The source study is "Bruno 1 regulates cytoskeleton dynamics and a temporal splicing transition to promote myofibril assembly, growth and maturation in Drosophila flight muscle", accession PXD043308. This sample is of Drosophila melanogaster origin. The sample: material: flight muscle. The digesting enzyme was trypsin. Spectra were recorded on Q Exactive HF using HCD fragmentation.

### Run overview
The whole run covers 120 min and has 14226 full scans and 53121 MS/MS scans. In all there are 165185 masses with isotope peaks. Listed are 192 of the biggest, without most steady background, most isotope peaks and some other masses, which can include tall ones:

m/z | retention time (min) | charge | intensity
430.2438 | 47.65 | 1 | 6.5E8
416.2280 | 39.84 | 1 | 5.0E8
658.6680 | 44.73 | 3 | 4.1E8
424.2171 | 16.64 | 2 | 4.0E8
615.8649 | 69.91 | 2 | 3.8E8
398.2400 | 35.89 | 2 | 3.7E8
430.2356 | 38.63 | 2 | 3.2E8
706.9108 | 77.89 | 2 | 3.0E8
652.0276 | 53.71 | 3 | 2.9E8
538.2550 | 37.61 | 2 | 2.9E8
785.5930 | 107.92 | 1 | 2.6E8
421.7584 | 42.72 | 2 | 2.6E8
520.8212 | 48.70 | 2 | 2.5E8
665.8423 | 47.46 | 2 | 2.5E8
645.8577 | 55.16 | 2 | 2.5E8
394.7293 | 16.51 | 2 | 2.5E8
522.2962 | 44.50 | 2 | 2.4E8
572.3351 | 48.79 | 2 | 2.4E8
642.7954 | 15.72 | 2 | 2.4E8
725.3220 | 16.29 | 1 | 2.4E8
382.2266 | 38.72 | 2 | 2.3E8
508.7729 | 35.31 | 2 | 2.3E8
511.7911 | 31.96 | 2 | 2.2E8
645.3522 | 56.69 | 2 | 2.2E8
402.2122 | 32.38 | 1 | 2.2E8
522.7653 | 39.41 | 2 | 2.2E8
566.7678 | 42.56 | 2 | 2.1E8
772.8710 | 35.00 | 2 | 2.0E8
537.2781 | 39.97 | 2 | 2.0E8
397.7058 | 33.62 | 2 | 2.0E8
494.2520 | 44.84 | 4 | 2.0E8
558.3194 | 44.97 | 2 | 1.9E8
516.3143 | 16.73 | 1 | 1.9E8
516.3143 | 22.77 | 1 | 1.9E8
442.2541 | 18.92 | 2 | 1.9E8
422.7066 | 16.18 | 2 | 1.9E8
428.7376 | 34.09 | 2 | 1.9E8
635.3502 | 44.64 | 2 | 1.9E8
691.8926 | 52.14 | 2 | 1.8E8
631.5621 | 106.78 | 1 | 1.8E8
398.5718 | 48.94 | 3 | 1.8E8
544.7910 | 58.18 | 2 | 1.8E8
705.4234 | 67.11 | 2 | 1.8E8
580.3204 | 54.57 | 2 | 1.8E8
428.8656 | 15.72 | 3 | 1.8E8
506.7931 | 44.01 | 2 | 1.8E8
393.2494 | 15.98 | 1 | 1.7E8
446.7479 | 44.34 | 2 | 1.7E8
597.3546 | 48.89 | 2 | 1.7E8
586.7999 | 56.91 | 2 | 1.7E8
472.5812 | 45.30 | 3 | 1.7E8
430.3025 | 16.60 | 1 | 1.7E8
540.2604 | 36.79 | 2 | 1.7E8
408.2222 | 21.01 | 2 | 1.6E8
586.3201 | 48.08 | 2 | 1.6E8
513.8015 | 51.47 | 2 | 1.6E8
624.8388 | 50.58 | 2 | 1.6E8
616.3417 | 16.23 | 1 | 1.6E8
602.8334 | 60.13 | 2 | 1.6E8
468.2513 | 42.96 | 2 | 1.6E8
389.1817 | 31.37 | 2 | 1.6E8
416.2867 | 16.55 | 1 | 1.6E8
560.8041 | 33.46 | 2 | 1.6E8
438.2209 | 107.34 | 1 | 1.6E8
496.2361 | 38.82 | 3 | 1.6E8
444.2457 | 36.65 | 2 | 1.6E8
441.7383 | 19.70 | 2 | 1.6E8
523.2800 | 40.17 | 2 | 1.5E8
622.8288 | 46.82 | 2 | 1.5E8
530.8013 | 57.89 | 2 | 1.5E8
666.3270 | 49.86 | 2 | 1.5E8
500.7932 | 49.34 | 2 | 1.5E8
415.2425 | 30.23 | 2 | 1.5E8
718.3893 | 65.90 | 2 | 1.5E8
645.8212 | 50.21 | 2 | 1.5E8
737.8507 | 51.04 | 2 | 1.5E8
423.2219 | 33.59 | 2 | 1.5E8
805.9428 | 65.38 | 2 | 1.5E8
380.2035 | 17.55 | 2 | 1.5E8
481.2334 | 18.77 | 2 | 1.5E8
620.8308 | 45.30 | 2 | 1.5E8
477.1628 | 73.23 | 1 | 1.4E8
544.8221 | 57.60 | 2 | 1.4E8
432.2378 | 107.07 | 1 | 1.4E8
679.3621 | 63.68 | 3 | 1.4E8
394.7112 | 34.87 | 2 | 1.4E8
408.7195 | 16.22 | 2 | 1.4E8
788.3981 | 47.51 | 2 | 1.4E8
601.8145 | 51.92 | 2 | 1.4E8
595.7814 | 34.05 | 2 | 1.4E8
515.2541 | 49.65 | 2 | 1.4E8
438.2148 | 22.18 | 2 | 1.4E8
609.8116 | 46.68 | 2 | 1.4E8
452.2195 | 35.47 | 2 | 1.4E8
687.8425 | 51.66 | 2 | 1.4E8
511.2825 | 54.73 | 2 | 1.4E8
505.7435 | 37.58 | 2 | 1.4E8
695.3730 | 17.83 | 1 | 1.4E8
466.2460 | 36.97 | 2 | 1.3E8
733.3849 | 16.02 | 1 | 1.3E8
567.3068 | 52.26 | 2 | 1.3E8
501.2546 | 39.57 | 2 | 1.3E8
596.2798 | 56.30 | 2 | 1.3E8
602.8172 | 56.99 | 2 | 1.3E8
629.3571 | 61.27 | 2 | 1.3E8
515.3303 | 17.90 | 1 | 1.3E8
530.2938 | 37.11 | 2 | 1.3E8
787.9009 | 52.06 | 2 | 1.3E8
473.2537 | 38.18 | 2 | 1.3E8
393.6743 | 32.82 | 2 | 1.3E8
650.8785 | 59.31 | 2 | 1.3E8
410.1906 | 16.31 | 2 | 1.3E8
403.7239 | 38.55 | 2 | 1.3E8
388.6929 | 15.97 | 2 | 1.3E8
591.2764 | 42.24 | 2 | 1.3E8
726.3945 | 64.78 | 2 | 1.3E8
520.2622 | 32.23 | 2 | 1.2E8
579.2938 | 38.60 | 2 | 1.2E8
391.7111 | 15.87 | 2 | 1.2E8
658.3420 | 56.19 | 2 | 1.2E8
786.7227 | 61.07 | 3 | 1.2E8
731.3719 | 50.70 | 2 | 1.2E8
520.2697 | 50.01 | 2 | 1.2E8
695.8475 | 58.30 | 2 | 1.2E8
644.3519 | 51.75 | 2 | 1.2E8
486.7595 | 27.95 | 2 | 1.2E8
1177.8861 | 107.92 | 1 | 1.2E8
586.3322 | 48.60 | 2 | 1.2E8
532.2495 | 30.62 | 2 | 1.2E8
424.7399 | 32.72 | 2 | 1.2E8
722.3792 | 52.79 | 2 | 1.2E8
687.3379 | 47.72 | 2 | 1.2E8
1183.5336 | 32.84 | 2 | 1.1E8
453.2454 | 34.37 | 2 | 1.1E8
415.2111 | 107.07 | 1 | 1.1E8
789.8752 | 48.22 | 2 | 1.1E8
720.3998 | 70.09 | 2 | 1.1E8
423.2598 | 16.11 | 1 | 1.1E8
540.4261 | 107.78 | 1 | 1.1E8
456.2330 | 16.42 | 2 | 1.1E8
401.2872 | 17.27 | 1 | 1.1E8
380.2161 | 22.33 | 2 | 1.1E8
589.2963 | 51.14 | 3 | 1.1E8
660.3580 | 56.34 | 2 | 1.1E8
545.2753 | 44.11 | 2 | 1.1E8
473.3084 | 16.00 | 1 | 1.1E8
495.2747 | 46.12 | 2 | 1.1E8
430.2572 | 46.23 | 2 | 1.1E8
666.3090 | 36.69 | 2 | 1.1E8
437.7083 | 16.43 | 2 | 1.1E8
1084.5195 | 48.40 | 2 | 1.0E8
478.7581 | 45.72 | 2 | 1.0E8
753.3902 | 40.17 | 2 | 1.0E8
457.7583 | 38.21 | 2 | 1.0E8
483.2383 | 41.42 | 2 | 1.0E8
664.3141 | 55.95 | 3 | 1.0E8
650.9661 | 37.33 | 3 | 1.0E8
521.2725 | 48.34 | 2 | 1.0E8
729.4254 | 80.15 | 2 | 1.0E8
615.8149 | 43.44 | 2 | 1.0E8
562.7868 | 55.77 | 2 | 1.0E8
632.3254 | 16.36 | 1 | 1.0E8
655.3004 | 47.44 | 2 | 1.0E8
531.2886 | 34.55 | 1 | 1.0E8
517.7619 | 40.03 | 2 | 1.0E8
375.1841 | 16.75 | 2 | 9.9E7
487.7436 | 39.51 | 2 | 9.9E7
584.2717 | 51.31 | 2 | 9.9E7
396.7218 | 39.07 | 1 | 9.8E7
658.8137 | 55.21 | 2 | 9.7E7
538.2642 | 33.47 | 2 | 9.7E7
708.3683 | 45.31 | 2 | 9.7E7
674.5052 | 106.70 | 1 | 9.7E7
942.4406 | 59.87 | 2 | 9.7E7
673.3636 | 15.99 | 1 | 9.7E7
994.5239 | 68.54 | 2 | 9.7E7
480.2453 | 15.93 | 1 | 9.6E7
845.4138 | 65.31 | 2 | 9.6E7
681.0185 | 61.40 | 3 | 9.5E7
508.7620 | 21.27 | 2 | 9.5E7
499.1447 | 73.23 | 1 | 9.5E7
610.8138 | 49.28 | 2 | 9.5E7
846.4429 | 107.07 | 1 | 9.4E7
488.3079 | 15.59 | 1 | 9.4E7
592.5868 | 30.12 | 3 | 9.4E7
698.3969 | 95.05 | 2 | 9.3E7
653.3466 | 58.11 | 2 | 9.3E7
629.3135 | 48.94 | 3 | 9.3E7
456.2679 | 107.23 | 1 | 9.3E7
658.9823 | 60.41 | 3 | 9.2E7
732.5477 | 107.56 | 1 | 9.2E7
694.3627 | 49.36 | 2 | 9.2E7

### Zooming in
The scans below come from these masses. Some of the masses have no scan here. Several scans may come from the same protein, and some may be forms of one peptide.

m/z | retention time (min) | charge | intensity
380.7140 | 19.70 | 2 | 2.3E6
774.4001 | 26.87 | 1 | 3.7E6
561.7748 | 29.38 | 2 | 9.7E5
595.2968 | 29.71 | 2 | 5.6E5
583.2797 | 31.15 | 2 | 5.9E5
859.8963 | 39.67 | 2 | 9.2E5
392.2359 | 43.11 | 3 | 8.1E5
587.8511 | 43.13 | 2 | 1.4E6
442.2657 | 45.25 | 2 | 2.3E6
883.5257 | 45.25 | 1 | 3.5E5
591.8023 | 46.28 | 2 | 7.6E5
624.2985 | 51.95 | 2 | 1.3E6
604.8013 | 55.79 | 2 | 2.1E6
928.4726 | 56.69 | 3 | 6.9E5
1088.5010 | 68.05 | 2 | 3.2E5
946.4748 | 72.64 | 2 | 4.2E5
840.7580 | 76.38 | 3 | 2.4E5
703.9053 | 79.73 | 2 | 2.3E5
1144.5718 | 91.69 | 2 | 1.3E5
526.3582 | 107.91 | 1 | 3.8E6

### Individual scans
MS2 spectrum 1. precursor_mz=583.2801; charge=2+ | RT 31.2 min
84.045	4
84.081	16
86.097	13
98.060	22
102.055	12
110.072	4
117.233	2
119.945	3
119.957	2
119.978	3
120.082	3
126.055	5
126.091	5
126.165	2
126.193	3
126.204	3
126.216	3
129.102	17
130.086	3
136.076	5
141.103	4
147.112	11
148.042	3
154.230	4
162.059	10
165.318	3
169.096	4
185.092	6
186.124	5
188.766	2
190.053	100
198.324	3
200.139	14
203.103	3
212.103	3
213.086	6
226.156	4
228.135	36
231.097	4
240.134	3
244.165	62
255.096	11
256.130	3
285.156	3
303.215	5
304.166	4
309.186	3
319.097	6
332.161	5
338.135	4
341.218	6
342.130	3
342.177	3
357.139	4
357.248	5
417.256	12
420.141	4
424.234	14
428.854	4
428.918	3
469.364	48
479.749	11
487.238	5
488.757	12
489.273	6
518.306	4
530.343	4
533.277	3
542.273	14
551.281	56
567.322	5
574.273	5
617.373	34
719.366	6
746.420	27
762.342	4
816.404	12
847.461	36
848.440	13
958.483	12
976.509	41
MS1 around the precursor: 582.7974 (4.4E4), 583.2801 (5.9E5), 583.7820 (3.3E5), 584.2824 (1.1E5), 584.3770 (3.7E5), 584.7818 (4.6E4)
Identified fragments:
mz,ion
190.053,b1
551.281,precursor-CH4SO++
976.509,y8
228.135,LN internal
847.461,y7
617.373,y5
746.420,y6
129.102,y1-H2O
84.081,immonium K-NH3
424.234,y7++
200.139,LN-CO internal
86.097,immonium L/I
417.256,y3
488.757,y8++
102.055,immonium E
958.483,y8-H2O
479.749,y8-H2O++
255.096,b2-CH4SO
147.112,y1
162.059,a1
213.086,ET-H2O internal
319.097,b2
303.215,y2
574.273,precursor-H2O++
530.343,y4
84.045,immonium E-H2O
231.097,ET internal
420.141,b3
309.186,y5++
130.086,y1-NH3
203.103,ET-CO internal
Proposed sequence: [+42.0106]-M[+15.9949]ETESLNRK [99%]
Protein: Uncharacterized protein, isoform C (Dmel\CG1607, A0A0B4KHK8)

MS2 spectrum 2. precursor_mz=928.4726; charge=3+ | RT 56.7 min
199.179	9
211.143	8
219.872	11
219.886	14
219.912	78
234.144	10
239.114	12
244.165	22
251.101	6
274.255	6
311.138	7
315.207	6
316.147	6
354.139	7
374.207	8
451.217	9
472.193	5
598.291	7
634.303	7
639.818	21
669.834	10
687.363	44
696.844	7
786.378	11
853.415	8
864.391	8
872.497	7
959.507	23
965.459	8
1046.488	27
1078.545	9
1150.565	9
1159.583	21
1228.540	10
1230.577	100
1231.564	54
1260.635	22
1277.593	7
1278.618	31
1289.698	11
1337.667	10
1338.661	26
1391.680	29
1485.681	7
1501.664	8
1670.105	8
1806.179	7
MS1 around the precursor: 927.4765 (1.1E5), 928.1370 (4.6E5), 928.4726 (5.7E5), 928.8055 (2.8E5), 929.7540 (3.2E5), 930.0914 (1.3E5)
Identified fragments:
mz,ion
687.363,y6
1278.618,b11
1391.680,y13
959.507,y9
1260.635,y12
1159.583,y11
639.818,b11++
239.114,y4++
234.144,y2
199.179,a2
1078.545,b9
965.459,b8
Proposed sequence: LIEQHSQEIAEIMTAESGKPINESK picked at isotope +1 [90%]
Protein: Succinate-semialdehyde dehydrogenase (Ssadh, Q9VBP6)

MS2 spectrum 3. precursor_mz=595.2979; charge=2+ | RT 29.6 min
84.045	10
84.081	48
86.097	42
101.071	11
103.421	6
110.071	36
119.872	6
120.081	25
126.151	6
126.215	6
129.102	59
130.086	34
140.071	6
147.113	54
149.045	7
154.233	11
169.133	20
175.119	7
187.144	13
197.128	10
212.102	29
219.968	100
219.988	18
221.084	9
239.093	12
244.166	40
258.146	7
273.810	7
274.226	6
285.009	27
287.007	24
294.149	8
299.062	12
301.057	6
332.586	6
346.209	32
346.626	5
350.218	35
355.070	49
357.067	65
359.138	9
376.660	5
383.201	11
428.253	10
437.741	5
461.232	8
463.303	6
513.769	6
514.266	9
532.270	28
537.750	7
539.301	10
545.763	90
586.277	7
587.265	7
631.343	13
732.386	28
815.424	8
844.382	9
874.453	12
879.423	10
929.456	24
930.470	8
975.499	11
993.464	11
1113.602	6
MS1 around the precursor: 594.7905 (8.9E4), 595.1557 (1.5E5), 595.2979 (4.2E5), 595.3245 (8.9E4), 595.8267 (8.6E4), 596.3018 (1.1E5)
Identified fragments:
mz,ion
545.763,y10++
129.102,y1-H2O
147.113,y1
84.081,immonium K-NH3
130.086,y1-NH3
346.209,y3
732.386,y7
532.270,y5
169.133,a2
631.343,y6
993.464,y9
101.071,immonium Q
84.045,immonium Q-NH3
197.128,b2
879.423,y8
844.382,b8
514.266,y5-H2O
359.138,PNM[+15.9949] internal
815.424,y8-CH4SO
461.232,y4
294.149,b3-NH3
258.146,y2-NH3
Proposed sequence: VPNM[+15.9949]TVADAQK [99%]
Protein: Succinate-semialdehyde dehydrogenase (Ssadh, Q9VBP6)

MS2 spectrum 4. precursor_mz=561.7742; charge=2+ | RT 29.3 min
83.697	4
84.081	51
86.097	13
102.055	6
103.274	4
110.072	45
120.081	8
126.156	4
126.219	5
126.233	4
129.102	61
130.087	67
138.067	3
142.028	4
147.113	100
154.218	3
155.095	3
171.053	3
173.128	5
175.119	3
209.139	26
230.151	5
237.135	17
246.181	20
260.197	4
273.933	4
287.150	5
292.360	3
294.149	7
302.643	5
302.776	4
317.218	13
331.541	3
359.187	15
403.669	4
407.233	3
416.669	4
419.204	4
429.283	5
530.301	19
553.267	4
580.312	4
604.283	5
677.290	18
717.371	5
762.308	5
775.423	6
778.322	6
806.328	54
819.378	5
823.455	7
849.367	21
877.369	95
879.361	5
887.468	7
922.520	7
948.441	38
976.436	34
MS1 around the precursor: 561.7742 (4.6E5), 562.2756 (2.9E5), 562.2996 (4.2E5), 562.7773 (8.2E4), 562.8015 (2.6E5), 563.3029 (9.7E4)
Identified fragments:
mz,ion
147.113,y1
877.369,b7
130.087,y1-NH3
129.102,y1-H2O
806.328,b6
84.081,immonium K-NH3
948.441,a8
976.436,b8
246.181,y2
677.290,b5
317.218,y3
120.081,immonium F
102.055,immonium E
287.150,b2-NH3
819.378,y7
419.204,b3
403.669,b6++
553.267,precursor-NH3++
Proposed sequence: FRDEEEAVK [99%]
Protein: Succinate-semialdehyde dehydrogenase (Ssadh, Q9VBP6)

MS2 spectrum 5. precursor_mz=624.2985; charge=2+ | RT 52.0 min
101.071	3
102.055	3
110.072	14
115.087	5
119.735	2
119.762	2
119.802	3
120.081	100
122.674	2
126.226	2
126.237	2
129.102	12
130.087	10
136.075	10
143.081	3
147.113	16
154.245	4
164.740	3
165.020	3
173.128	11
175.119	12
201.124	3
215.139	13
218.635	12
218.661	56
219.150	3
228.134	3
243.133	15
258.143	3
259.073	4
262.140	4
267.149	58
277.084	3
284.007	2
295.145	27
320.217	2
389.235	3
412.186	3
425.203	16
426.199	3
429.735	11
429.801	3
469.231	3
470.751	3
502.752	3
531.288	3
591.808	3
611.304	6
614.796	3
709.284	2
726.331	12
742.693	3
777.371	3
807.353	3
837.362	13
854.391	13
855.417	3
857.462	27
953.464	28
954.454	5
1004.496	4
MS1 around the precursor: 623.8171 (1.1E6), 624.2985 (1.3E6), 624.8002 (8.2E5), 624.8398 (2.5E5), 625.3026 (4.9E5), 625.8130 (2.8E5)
Identified fragments:
mz,ion
120.081,immonium F
267.149,a2
953.464,y8
295.145,b2
147.113,y1
425.203,y3
837.362,y7-NH3
854.391,y7
726.331,y6
129.102,y1-H2O
136.075,immonium Y
130.087,y1-NH3
611.304,y5
262.140,y2
228.134,VQ internal
101.071,immonium Q
Proposed sequence: FFVQDSVYDK [99%]
Protein: Succinate-semialdehyde dehydrogenase (Ssadh, Q9VBP6)

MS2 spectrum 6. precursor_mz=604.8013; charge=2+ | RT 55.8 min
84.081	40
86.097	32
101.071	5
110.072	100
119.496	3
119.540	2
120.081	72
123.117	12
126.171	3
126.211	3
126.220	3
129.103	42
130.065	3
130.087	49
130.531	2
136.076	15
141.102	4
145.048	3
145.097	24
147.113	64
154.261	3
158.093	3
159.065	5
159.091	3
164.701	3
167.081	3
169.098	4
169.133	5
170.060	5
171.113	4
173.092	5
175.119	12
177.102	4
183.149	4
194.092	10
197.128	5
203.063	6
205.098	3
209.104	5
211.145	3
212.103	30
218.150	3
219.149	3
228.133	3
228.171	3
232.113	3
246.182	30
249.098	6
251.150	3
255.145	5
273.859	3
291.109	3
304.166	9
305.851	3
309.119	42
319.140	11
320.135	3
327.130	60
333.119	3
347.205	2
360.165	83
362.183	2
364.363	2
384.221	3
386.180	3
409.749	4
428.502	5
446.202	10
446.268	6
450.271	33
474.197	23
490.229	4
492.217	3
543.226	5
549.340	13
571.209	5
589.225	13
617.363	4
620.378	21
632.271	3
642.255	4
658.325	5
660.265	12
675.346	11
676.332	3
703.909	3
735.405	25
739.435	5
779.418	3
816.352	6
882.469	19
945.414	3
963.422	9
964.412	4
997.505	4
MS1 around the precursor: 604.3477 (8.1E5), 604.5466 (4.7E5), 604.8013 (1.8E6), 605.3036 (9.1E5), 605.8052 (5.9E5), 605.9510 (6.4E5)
Identified fragments:
mz,ion
120.081,immonium F
147.113,y1
327.130,b3
130.087,y1-NH3
129.103,y1-H2O
309.119,b3-H2O
84.081,immonium K-NH3
86.097,immonium L/I
246.182,y2
212.103,b2
735.405,y6
474.197,b4
882.469,y7
446.202,a4
194.092,b2-H2O
963.422,b8
490.229,IFDN internal
997.505,y8
945.414,b8-H2O
228.171,y2-H2O
Proposed sequence: NPDFIFDNVK [45%]; alternatively NPDFIFDVNK [25%]
The order of two neighbouring residues is in doubt.

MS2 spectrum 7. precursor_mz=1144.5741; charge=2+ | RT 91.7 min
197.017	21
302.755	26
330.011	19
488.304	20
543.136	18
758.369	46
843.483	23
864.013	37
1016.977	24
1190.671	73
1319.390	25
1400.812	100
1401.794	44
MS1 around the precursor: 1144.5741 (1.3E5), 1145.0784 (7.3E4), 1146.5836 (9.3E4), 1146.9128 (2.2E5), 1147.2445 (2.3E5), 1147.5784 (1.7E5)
Identified fragments:
mz,ion
1400.812,y12
1190.671,y10
843.483,y7
488.304,y4
Proposed sequence: EEENGNTNPITFVQNLLDLK [60%]
Protein: Cullin 3, isoform F (Cul3, Q8IP45), if the peptide is right

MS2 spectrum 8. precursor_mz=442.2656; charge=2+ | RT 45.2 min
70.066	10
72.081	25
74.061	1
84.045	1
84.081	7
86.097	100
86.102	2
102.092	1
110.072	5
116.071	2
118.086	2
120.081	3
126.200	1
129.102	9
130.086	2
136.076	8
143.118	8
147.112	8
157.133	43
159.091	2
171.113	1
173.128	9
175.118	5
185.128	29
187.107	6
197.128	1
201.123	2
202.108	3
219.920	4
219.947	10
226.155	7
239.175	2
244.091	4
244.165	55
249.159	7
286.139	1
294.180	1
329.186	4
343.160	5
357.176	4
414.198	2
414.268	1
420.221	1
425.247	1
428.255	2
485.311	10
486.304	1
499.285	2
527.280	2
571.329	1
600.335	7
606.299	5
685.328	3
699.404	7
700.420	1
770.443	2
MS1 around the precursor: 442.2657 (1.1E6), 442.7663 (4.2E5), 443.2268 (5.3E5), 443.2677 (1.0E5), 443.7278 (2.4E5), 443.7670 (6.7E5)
Identified fragments:
mz,ion
86.097,immonium L/I
244.165,y2
157.133,a2
185.128,b2
72.081,immonium V
70.066,immonium P
485.311,y5
129.102,y1-H2O
143.118,AV-CO internal
147.112,y1
699.404,y7
600.335,y6
226.155,y2-H2O
84.081,immonium K-NH3
343.160,VDAG internal
244.091,DAG internal
357.176,AVDA internal
130.086,y1-NH3
499.285,a6
527.280,b6
770.443,y8
286.139,AVD internal
171.113,AV internal
414.268,y4
Proposed sequence: LAVDAGIPK [99%]
Protein: Succinate-semialdehyde dehydrogenase (Ssadh, Q9VBP6)

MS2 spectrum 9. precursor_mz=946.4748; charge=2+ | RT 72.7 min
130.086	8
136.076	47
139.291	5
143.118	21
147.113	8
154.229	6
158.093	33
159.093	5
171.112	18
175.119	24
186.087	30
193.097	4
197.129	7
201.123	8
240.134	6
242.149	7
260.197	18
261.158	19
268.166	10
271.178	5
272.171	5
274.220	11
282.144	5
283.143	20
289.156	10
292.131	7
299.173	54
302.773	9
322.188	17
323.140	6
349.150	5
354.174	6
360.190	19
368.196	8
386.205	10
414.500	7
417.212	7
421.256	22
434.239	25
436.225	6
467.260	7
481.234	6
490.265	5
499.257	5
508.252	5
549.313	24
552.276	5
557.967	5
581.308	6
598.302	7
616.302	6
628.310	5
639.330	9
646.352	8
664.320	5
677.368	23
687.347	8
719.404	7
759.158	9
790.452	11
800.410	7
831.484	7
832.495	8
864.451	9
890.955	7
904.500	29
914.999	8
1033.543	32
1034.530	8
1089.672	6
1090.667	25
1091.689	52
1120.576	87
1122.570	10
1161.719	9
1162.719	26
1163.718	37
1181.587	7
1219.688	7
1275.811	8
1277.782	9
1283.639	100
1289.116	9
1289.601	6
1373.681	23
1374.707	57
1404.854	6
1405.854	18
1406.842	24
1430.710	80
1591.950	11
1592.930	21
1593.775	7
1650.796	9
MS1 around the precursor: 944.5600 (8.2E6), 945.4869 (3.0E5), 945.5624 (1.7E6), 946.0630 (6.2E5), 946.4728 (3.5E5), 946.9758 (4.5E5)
Identified fragments:
mz,ion
1283.639,y10
1120.576,y9
1430.710,y11
299.173,b4
136.076,immonium Y
158.093,y1-NH3
1033.543,y8
904.500,y7
549.313,y4
175.119,y1
677.368,y5
421.256,y3
143.118,a2
171.112,b2
322.188,y2
790.452,y6
1650.796,y13
242.149,b3
292.131,AGY internal
1593.775,y12
271.178,a4
552.276,y9-NH3++
Proposed sequence: GLAGYFYSENLQQVFR [99%]
Protein: Succinate-semialdehyde dehydrogenase (Ssadh, Q9VBP6)

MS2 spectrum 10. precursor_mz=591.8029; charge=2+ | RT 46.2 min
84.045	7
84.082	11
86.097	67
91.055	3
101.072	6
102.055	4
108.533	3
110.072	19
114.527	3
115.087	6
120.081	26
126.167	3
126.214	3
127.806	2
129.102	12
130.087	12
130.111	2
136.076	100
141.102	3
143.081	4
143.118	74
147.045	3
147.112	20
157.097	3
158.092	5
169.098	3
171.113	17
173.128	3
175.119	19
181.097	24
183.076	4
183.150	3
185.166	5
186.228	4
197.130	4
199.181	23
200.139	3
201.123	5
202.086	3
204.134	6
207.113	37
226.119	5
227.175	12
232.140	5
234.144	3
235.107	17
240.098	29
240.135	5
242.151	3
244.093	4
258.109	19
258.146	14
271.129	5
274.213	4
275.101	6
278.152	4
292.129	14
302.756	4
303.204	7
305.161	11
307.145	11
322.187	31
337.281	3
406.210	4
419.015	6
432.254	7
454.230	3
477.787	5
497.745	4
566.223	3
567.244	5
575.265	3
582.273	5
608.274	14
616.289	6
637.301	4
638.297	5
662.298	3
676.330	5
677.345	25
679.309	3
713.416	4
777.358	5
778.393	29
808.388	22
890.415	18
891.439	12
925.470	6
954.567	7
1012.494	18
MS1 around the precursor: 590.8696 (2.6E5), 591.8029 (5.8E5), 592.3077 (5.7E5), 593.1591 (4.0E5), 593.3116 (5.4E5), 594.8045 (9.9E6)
Identified fragments:
mz,ion
143.118,a2
86.097,immonium L/I
778.393,y8
120.081,immonium F
677.345,y7
147.112,y1
1012.494,y10
171.113,b2
258.146,b3
130.087,y1-NH3
129.102,y1-H2O
84.082,immonium K-NH3
84.045,immonium E-H2O
303.204,y3
204.134,y2
925.470,y9
240.135,b3-H2O
102.055,immonium E
497.745,y10-H2O++
454.230,y9-H2O++
Proposed sequence: GISFTGSTEVGK [99%]
Protein: Succinate-semialdehyde dehydrogenase (Ssadh, Q9VBP6)

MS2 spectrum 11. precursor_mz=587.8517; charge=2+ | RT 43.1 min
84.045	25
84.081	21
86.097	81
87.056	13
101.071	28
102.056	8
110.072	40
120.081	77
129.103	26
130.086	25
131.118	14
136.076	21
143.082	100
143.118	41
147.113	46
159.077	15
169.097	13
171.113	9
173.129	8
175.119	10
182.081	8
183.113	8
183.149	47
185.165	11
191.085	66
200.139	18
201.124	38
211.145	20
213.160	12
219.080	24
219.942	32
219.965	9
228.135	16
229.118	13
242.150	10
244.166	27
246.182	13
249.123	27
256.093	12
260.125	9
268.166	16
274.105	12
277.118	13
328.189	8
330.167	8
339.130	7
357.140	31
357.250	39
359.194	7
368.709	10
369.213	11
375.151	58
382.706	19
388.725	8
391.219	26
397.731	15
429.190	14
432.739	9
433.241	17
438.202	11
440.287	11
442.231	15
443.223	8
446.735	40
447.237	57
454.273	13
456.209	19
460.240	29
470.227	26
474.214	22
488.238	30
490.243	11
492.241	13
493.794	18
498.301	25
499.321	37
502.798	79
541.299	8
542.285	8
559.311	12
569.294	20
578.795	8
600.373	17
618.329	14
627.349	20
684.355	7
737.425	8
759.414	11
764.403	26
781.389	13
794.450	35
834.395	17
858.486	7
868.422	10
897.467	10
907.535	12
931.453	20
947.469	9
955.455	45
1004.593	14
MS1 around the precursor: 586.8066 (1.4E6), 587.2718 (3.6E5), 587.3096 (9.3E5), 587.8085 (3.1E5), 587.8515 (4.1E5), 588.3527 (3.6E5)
Identified fragments:
mz,ion
86.097,immonium L/I
502.798,y10++
147.113,y1
143.118,a2
110.072,immonium H
499.321,y5
794.450,y8
129.103,y1-H2O
130.086,y1-NH3
84.081,immonium K-NH3
493.794,y10-H2O++
600.373,y6
268.166,b3
397.731,y8++
1004.593,y10
246.182,y2
454.273,y9++
907.535,y9
369.213,y7++
171.113,b2
388.725,y8-H2O++
737.425,y7
Proposed sequence: GIPLGHTPGVVK [99%]
Protein: Glyoxylate reductase/hydroxypyruvate reductase (CCG31673, Q9VII9)
Probably co-isolated: SMSSYC[+57.0215]TPLK (2+), giving b2 219.080, y3 357.250, y5 618.329, y6 781.389, y7 868.422, y8 955.455

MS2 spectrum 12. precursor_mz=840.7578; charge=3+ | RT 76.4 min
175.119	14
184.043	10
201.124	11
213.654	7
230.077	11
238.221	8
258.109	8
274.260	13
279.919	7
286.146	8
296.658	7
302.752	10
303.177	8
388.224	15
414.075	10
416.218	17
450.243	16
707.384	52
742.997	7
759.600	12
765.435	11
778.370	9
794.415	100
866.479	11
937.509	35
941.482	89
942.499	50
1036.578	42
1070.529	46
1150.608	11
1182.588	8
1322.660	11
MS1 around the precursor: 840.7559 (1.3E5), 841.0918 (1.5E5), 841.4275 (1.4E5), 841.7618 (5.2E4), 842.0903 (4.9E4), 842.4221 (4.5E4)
Identified fragments: no assignments
Proposed sequence: not identified

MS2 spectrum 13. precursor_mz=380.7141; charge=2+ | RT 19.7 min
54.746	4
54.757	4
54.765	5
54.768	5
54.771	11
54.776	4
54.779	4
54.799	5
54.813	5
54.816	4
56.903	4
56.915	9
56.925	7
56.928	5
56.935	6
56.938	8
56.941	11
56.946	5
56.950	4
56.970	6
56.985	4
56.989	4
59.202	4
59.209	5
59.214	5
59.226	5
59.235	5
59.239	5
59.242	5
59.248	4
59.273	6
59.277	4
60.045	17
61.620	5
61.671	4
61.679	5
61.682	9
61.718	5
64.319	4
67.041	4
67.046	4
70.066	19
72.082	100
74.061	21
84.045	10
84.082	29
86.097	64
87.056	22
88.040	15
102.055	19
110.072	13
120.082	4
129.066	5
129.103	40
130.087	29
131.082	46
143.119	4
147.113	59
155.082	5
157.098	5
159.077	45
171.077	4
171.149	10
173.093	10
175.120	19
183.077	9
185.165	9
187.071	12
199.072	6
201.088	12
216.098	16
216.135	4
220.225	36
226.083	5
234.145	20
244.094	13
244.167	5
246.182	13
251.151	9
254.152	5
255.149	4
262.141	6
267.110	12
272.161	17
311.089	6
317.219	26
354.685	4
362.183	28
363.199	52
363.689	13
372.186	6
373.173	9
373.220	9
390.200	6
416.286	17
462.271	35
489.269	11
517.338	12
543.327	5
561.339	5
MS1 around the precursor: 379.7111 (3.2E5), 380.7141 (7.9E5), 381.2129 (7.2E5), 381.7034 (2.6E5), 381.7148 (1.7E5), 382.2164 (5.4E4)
Identified fragments:
mz,ion
72.082,immonium V
86.097,immonium L/I
147.113,y1
131.082,a2
159.077,b2
129.103,y1-H2O
130.087,y1-NH3
84.082,immonium K-NH3
60.045,a1
272.161,b3
88.040,immonium D
489.269,y4
84.045,immonium Q-NH3
373.173,y3-NH3
262.141,y2
372.186,y3-H2O
390.200,y3
254.152,b3-H2O
244.167,a3
Proposed sequence: SALVQDK [70%]; alternatively NETVAVK [10%]
More than one peptide fits the precursor and some of the fragments.
Protein: Succinate-semialdehyde dehydrogenase (Ssadh, Q9VBP6), if the peptide is right

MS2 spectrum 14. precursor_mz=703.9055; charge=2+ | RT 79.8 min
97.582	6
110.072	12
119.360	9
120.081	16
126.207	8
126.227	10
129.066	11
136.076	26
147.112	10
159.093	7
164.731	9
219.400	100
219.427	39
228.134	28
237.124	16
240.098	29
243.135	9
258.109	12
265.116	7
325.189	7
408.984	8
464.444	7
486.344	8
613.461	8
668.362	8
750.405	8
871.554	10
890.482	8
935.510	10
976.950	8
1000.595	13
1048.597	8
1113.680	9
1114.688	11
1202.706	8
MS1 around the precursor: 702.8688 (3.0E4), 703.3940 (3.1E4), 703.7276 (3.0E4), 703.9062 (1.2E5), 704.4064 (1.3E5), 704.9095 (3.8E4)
Identified fragments: no assignments
Proposed sequence: no reliable match

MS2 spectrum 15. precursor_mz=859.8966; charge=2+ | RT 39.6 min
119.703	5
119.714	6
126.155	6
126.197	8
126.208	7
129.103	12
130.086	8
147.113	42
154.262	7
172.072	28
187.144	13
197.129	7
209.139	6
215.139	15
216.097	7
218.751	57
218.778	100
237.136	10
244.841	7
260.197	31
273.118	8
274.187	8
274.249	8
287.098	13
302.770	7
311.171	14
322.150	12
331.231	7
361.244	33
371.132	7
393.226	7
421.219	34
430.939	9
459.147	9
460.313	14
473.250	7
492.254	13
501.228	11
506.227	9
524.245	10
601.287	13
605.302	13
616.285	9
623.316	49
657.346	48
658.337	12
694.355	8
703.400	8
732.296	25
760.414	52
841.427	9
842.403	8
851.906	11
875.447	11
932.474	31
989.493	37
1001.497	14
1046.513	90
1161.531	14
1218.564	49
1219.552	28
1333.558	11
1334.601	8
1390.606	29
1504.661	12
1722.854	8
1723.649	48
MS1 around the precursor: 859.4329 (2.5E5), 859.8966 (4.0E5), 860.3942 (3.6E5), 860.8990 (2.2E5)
Identified fragments:
mz,ion
1046.513,y12
760.414,y8
1218.564,y14
147.113,y1
989.493,y11
361.244,y3
932.474,y10
260.197,y2
1390.606,y16
172.072,NG internal
215.139,b2
460.313,y4
1161.531,y13
311.171,b3-H2O
287.098,NGD internal
187.144,a2
129.103,y1-H2O
1504.661,y17
501.228,b5
875.447,y9
130.086,y1-NH3
273.118,TNG internal
703.400,y7
216.097,TN internal
197.129,b2-H2O
Proposed sequence: LTNGDGDGGGDGGGEVTLK [99%]
Protein: Uncharacterized protein, isoform C (Dmel\CG1607, A0A0B4KHK8)

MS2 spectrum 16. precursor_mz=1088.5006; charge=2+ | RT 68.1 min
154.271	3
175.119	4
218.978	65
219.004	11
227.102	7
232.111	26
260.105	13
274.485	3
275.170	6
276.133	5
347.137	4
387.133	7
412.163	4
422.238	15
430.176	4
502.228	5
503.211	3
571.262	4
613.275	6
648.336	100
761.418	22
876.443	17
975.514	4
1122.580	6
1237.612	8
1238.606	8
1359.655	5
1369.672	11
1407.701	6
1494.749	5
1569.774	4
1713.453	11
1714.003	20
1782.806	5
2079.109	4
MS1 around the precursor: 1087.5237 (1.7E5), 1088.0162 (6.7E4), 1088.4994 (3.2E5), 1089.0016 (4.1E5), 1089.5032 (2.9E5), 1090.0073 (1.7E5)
Identified fragments:
mz,ion
648.336,y5
232.111,a2
761.418,y6
876.443,y7
422.238,y3
260.105,b2
1238.606,y10 13C
1237.612,y10
227.102,PE internal
1122.580,y9
1407.701,y12
275.170,y2
1494.749,y13
502.228,PEFQ internal
276.133,FQ internal
347.137,b3
430.176,b4-H2O
975.514,y8
Proposed sequence: C[+57.0215]VSTM[+15.9949]SSGIDFVDIPEFQK [99%]
Protein: Glyoxylate reductase/hydroxypyruvate reductase (CCG31673, Q9VII9)

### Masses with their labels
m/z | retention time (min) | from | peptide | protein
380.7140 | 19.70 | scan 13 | SALVQDK (uncertain) | Ssadh, if the peptide is right
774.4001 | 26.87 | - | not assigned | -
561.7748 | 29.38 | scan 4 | FRDEEEAVK | Ssadh
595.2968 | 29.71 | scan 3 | VPNM[+15.9949]TVADAQK | Ssadh
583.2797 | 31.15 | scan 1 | [+42.0106]-M[+15.9949]ETESLNRK | Uncharacterized protein, isoform C (A0A0B4KHK8)
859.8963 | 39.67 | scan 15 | LTNGDGDGGGDGGGEVTLK | Uncharacterized protein, isoform C (A0A0B4KHK8)
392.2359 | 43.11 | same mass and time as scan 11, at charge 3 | GIPLGHTPGVVK | Glyoxylate reductase/hydroxypyruvate reductase (Q9VII9)
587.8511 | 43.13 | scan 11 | GIPLGHTPGVVK | Glyoxylate reductase/hydroxypyruvate reductase (Q9VII9)
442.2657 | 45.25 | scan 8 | LAVDAGIPK | Ssadh
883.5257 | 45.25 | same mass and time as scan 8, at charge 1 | LAVDAGIPK | Ssadh
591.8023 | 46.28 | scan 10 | GISFTGSTEVGK | Ssadh
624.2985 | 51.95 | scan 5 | FFVQDSVYDK | Ssadh
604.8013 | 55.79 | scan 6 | NPDFIFDNVK (only a guess) | -
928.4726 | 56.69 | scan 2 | LIEQHSQEIAEIMTAESGKPINESK picked at isotope +1 | Ssadh
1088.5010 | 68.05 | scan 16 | C[+57.0215]VSTM[+15.9949]SSGIDFVDIPEFQK | Glyoxylate reductase/hydroxypyruvate reductase (Q9VII9)
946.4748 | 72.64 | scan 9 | GLAGYFYSENLQQVFR | Ssadh
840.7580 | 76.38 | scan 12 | not assigned | -
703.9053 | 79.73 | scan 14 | not assigned | -
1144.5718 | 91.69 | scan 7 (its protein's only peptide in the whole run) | EEENGNTNPITFVQNLLDLK (uncertain) | Cul3, if the peptide is right (rests on one peptide)
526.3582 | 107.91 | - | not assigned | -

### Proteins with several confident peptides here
- Scans 1 and 15: 2 peptides of Uncharacterized protein, isoform C (Dmel\CG1607, A0A0B4KHK8). These scans cover residues 1-9 and 28-46 of its 507 residues.
- Scans 2, 3, 4, 5, 8, 9 and 10: 7 peptides of Succinate-semialdehyde dehydrogenase (Ssadh, Q9VBP6). These scans cover residues 61-71, 103-127, 216-224, 250-261, 317-326, 420-428 and 436-451 of its 509 residues. Scan 13 may belong here too.
- Scans 11 and 16: 2 peptides of Glyoxylate reductase/hydroxypyruvate reductase (CCG31673, Q9VII9). These scans cover residues 77-95 and 97-108 of its 326 residues.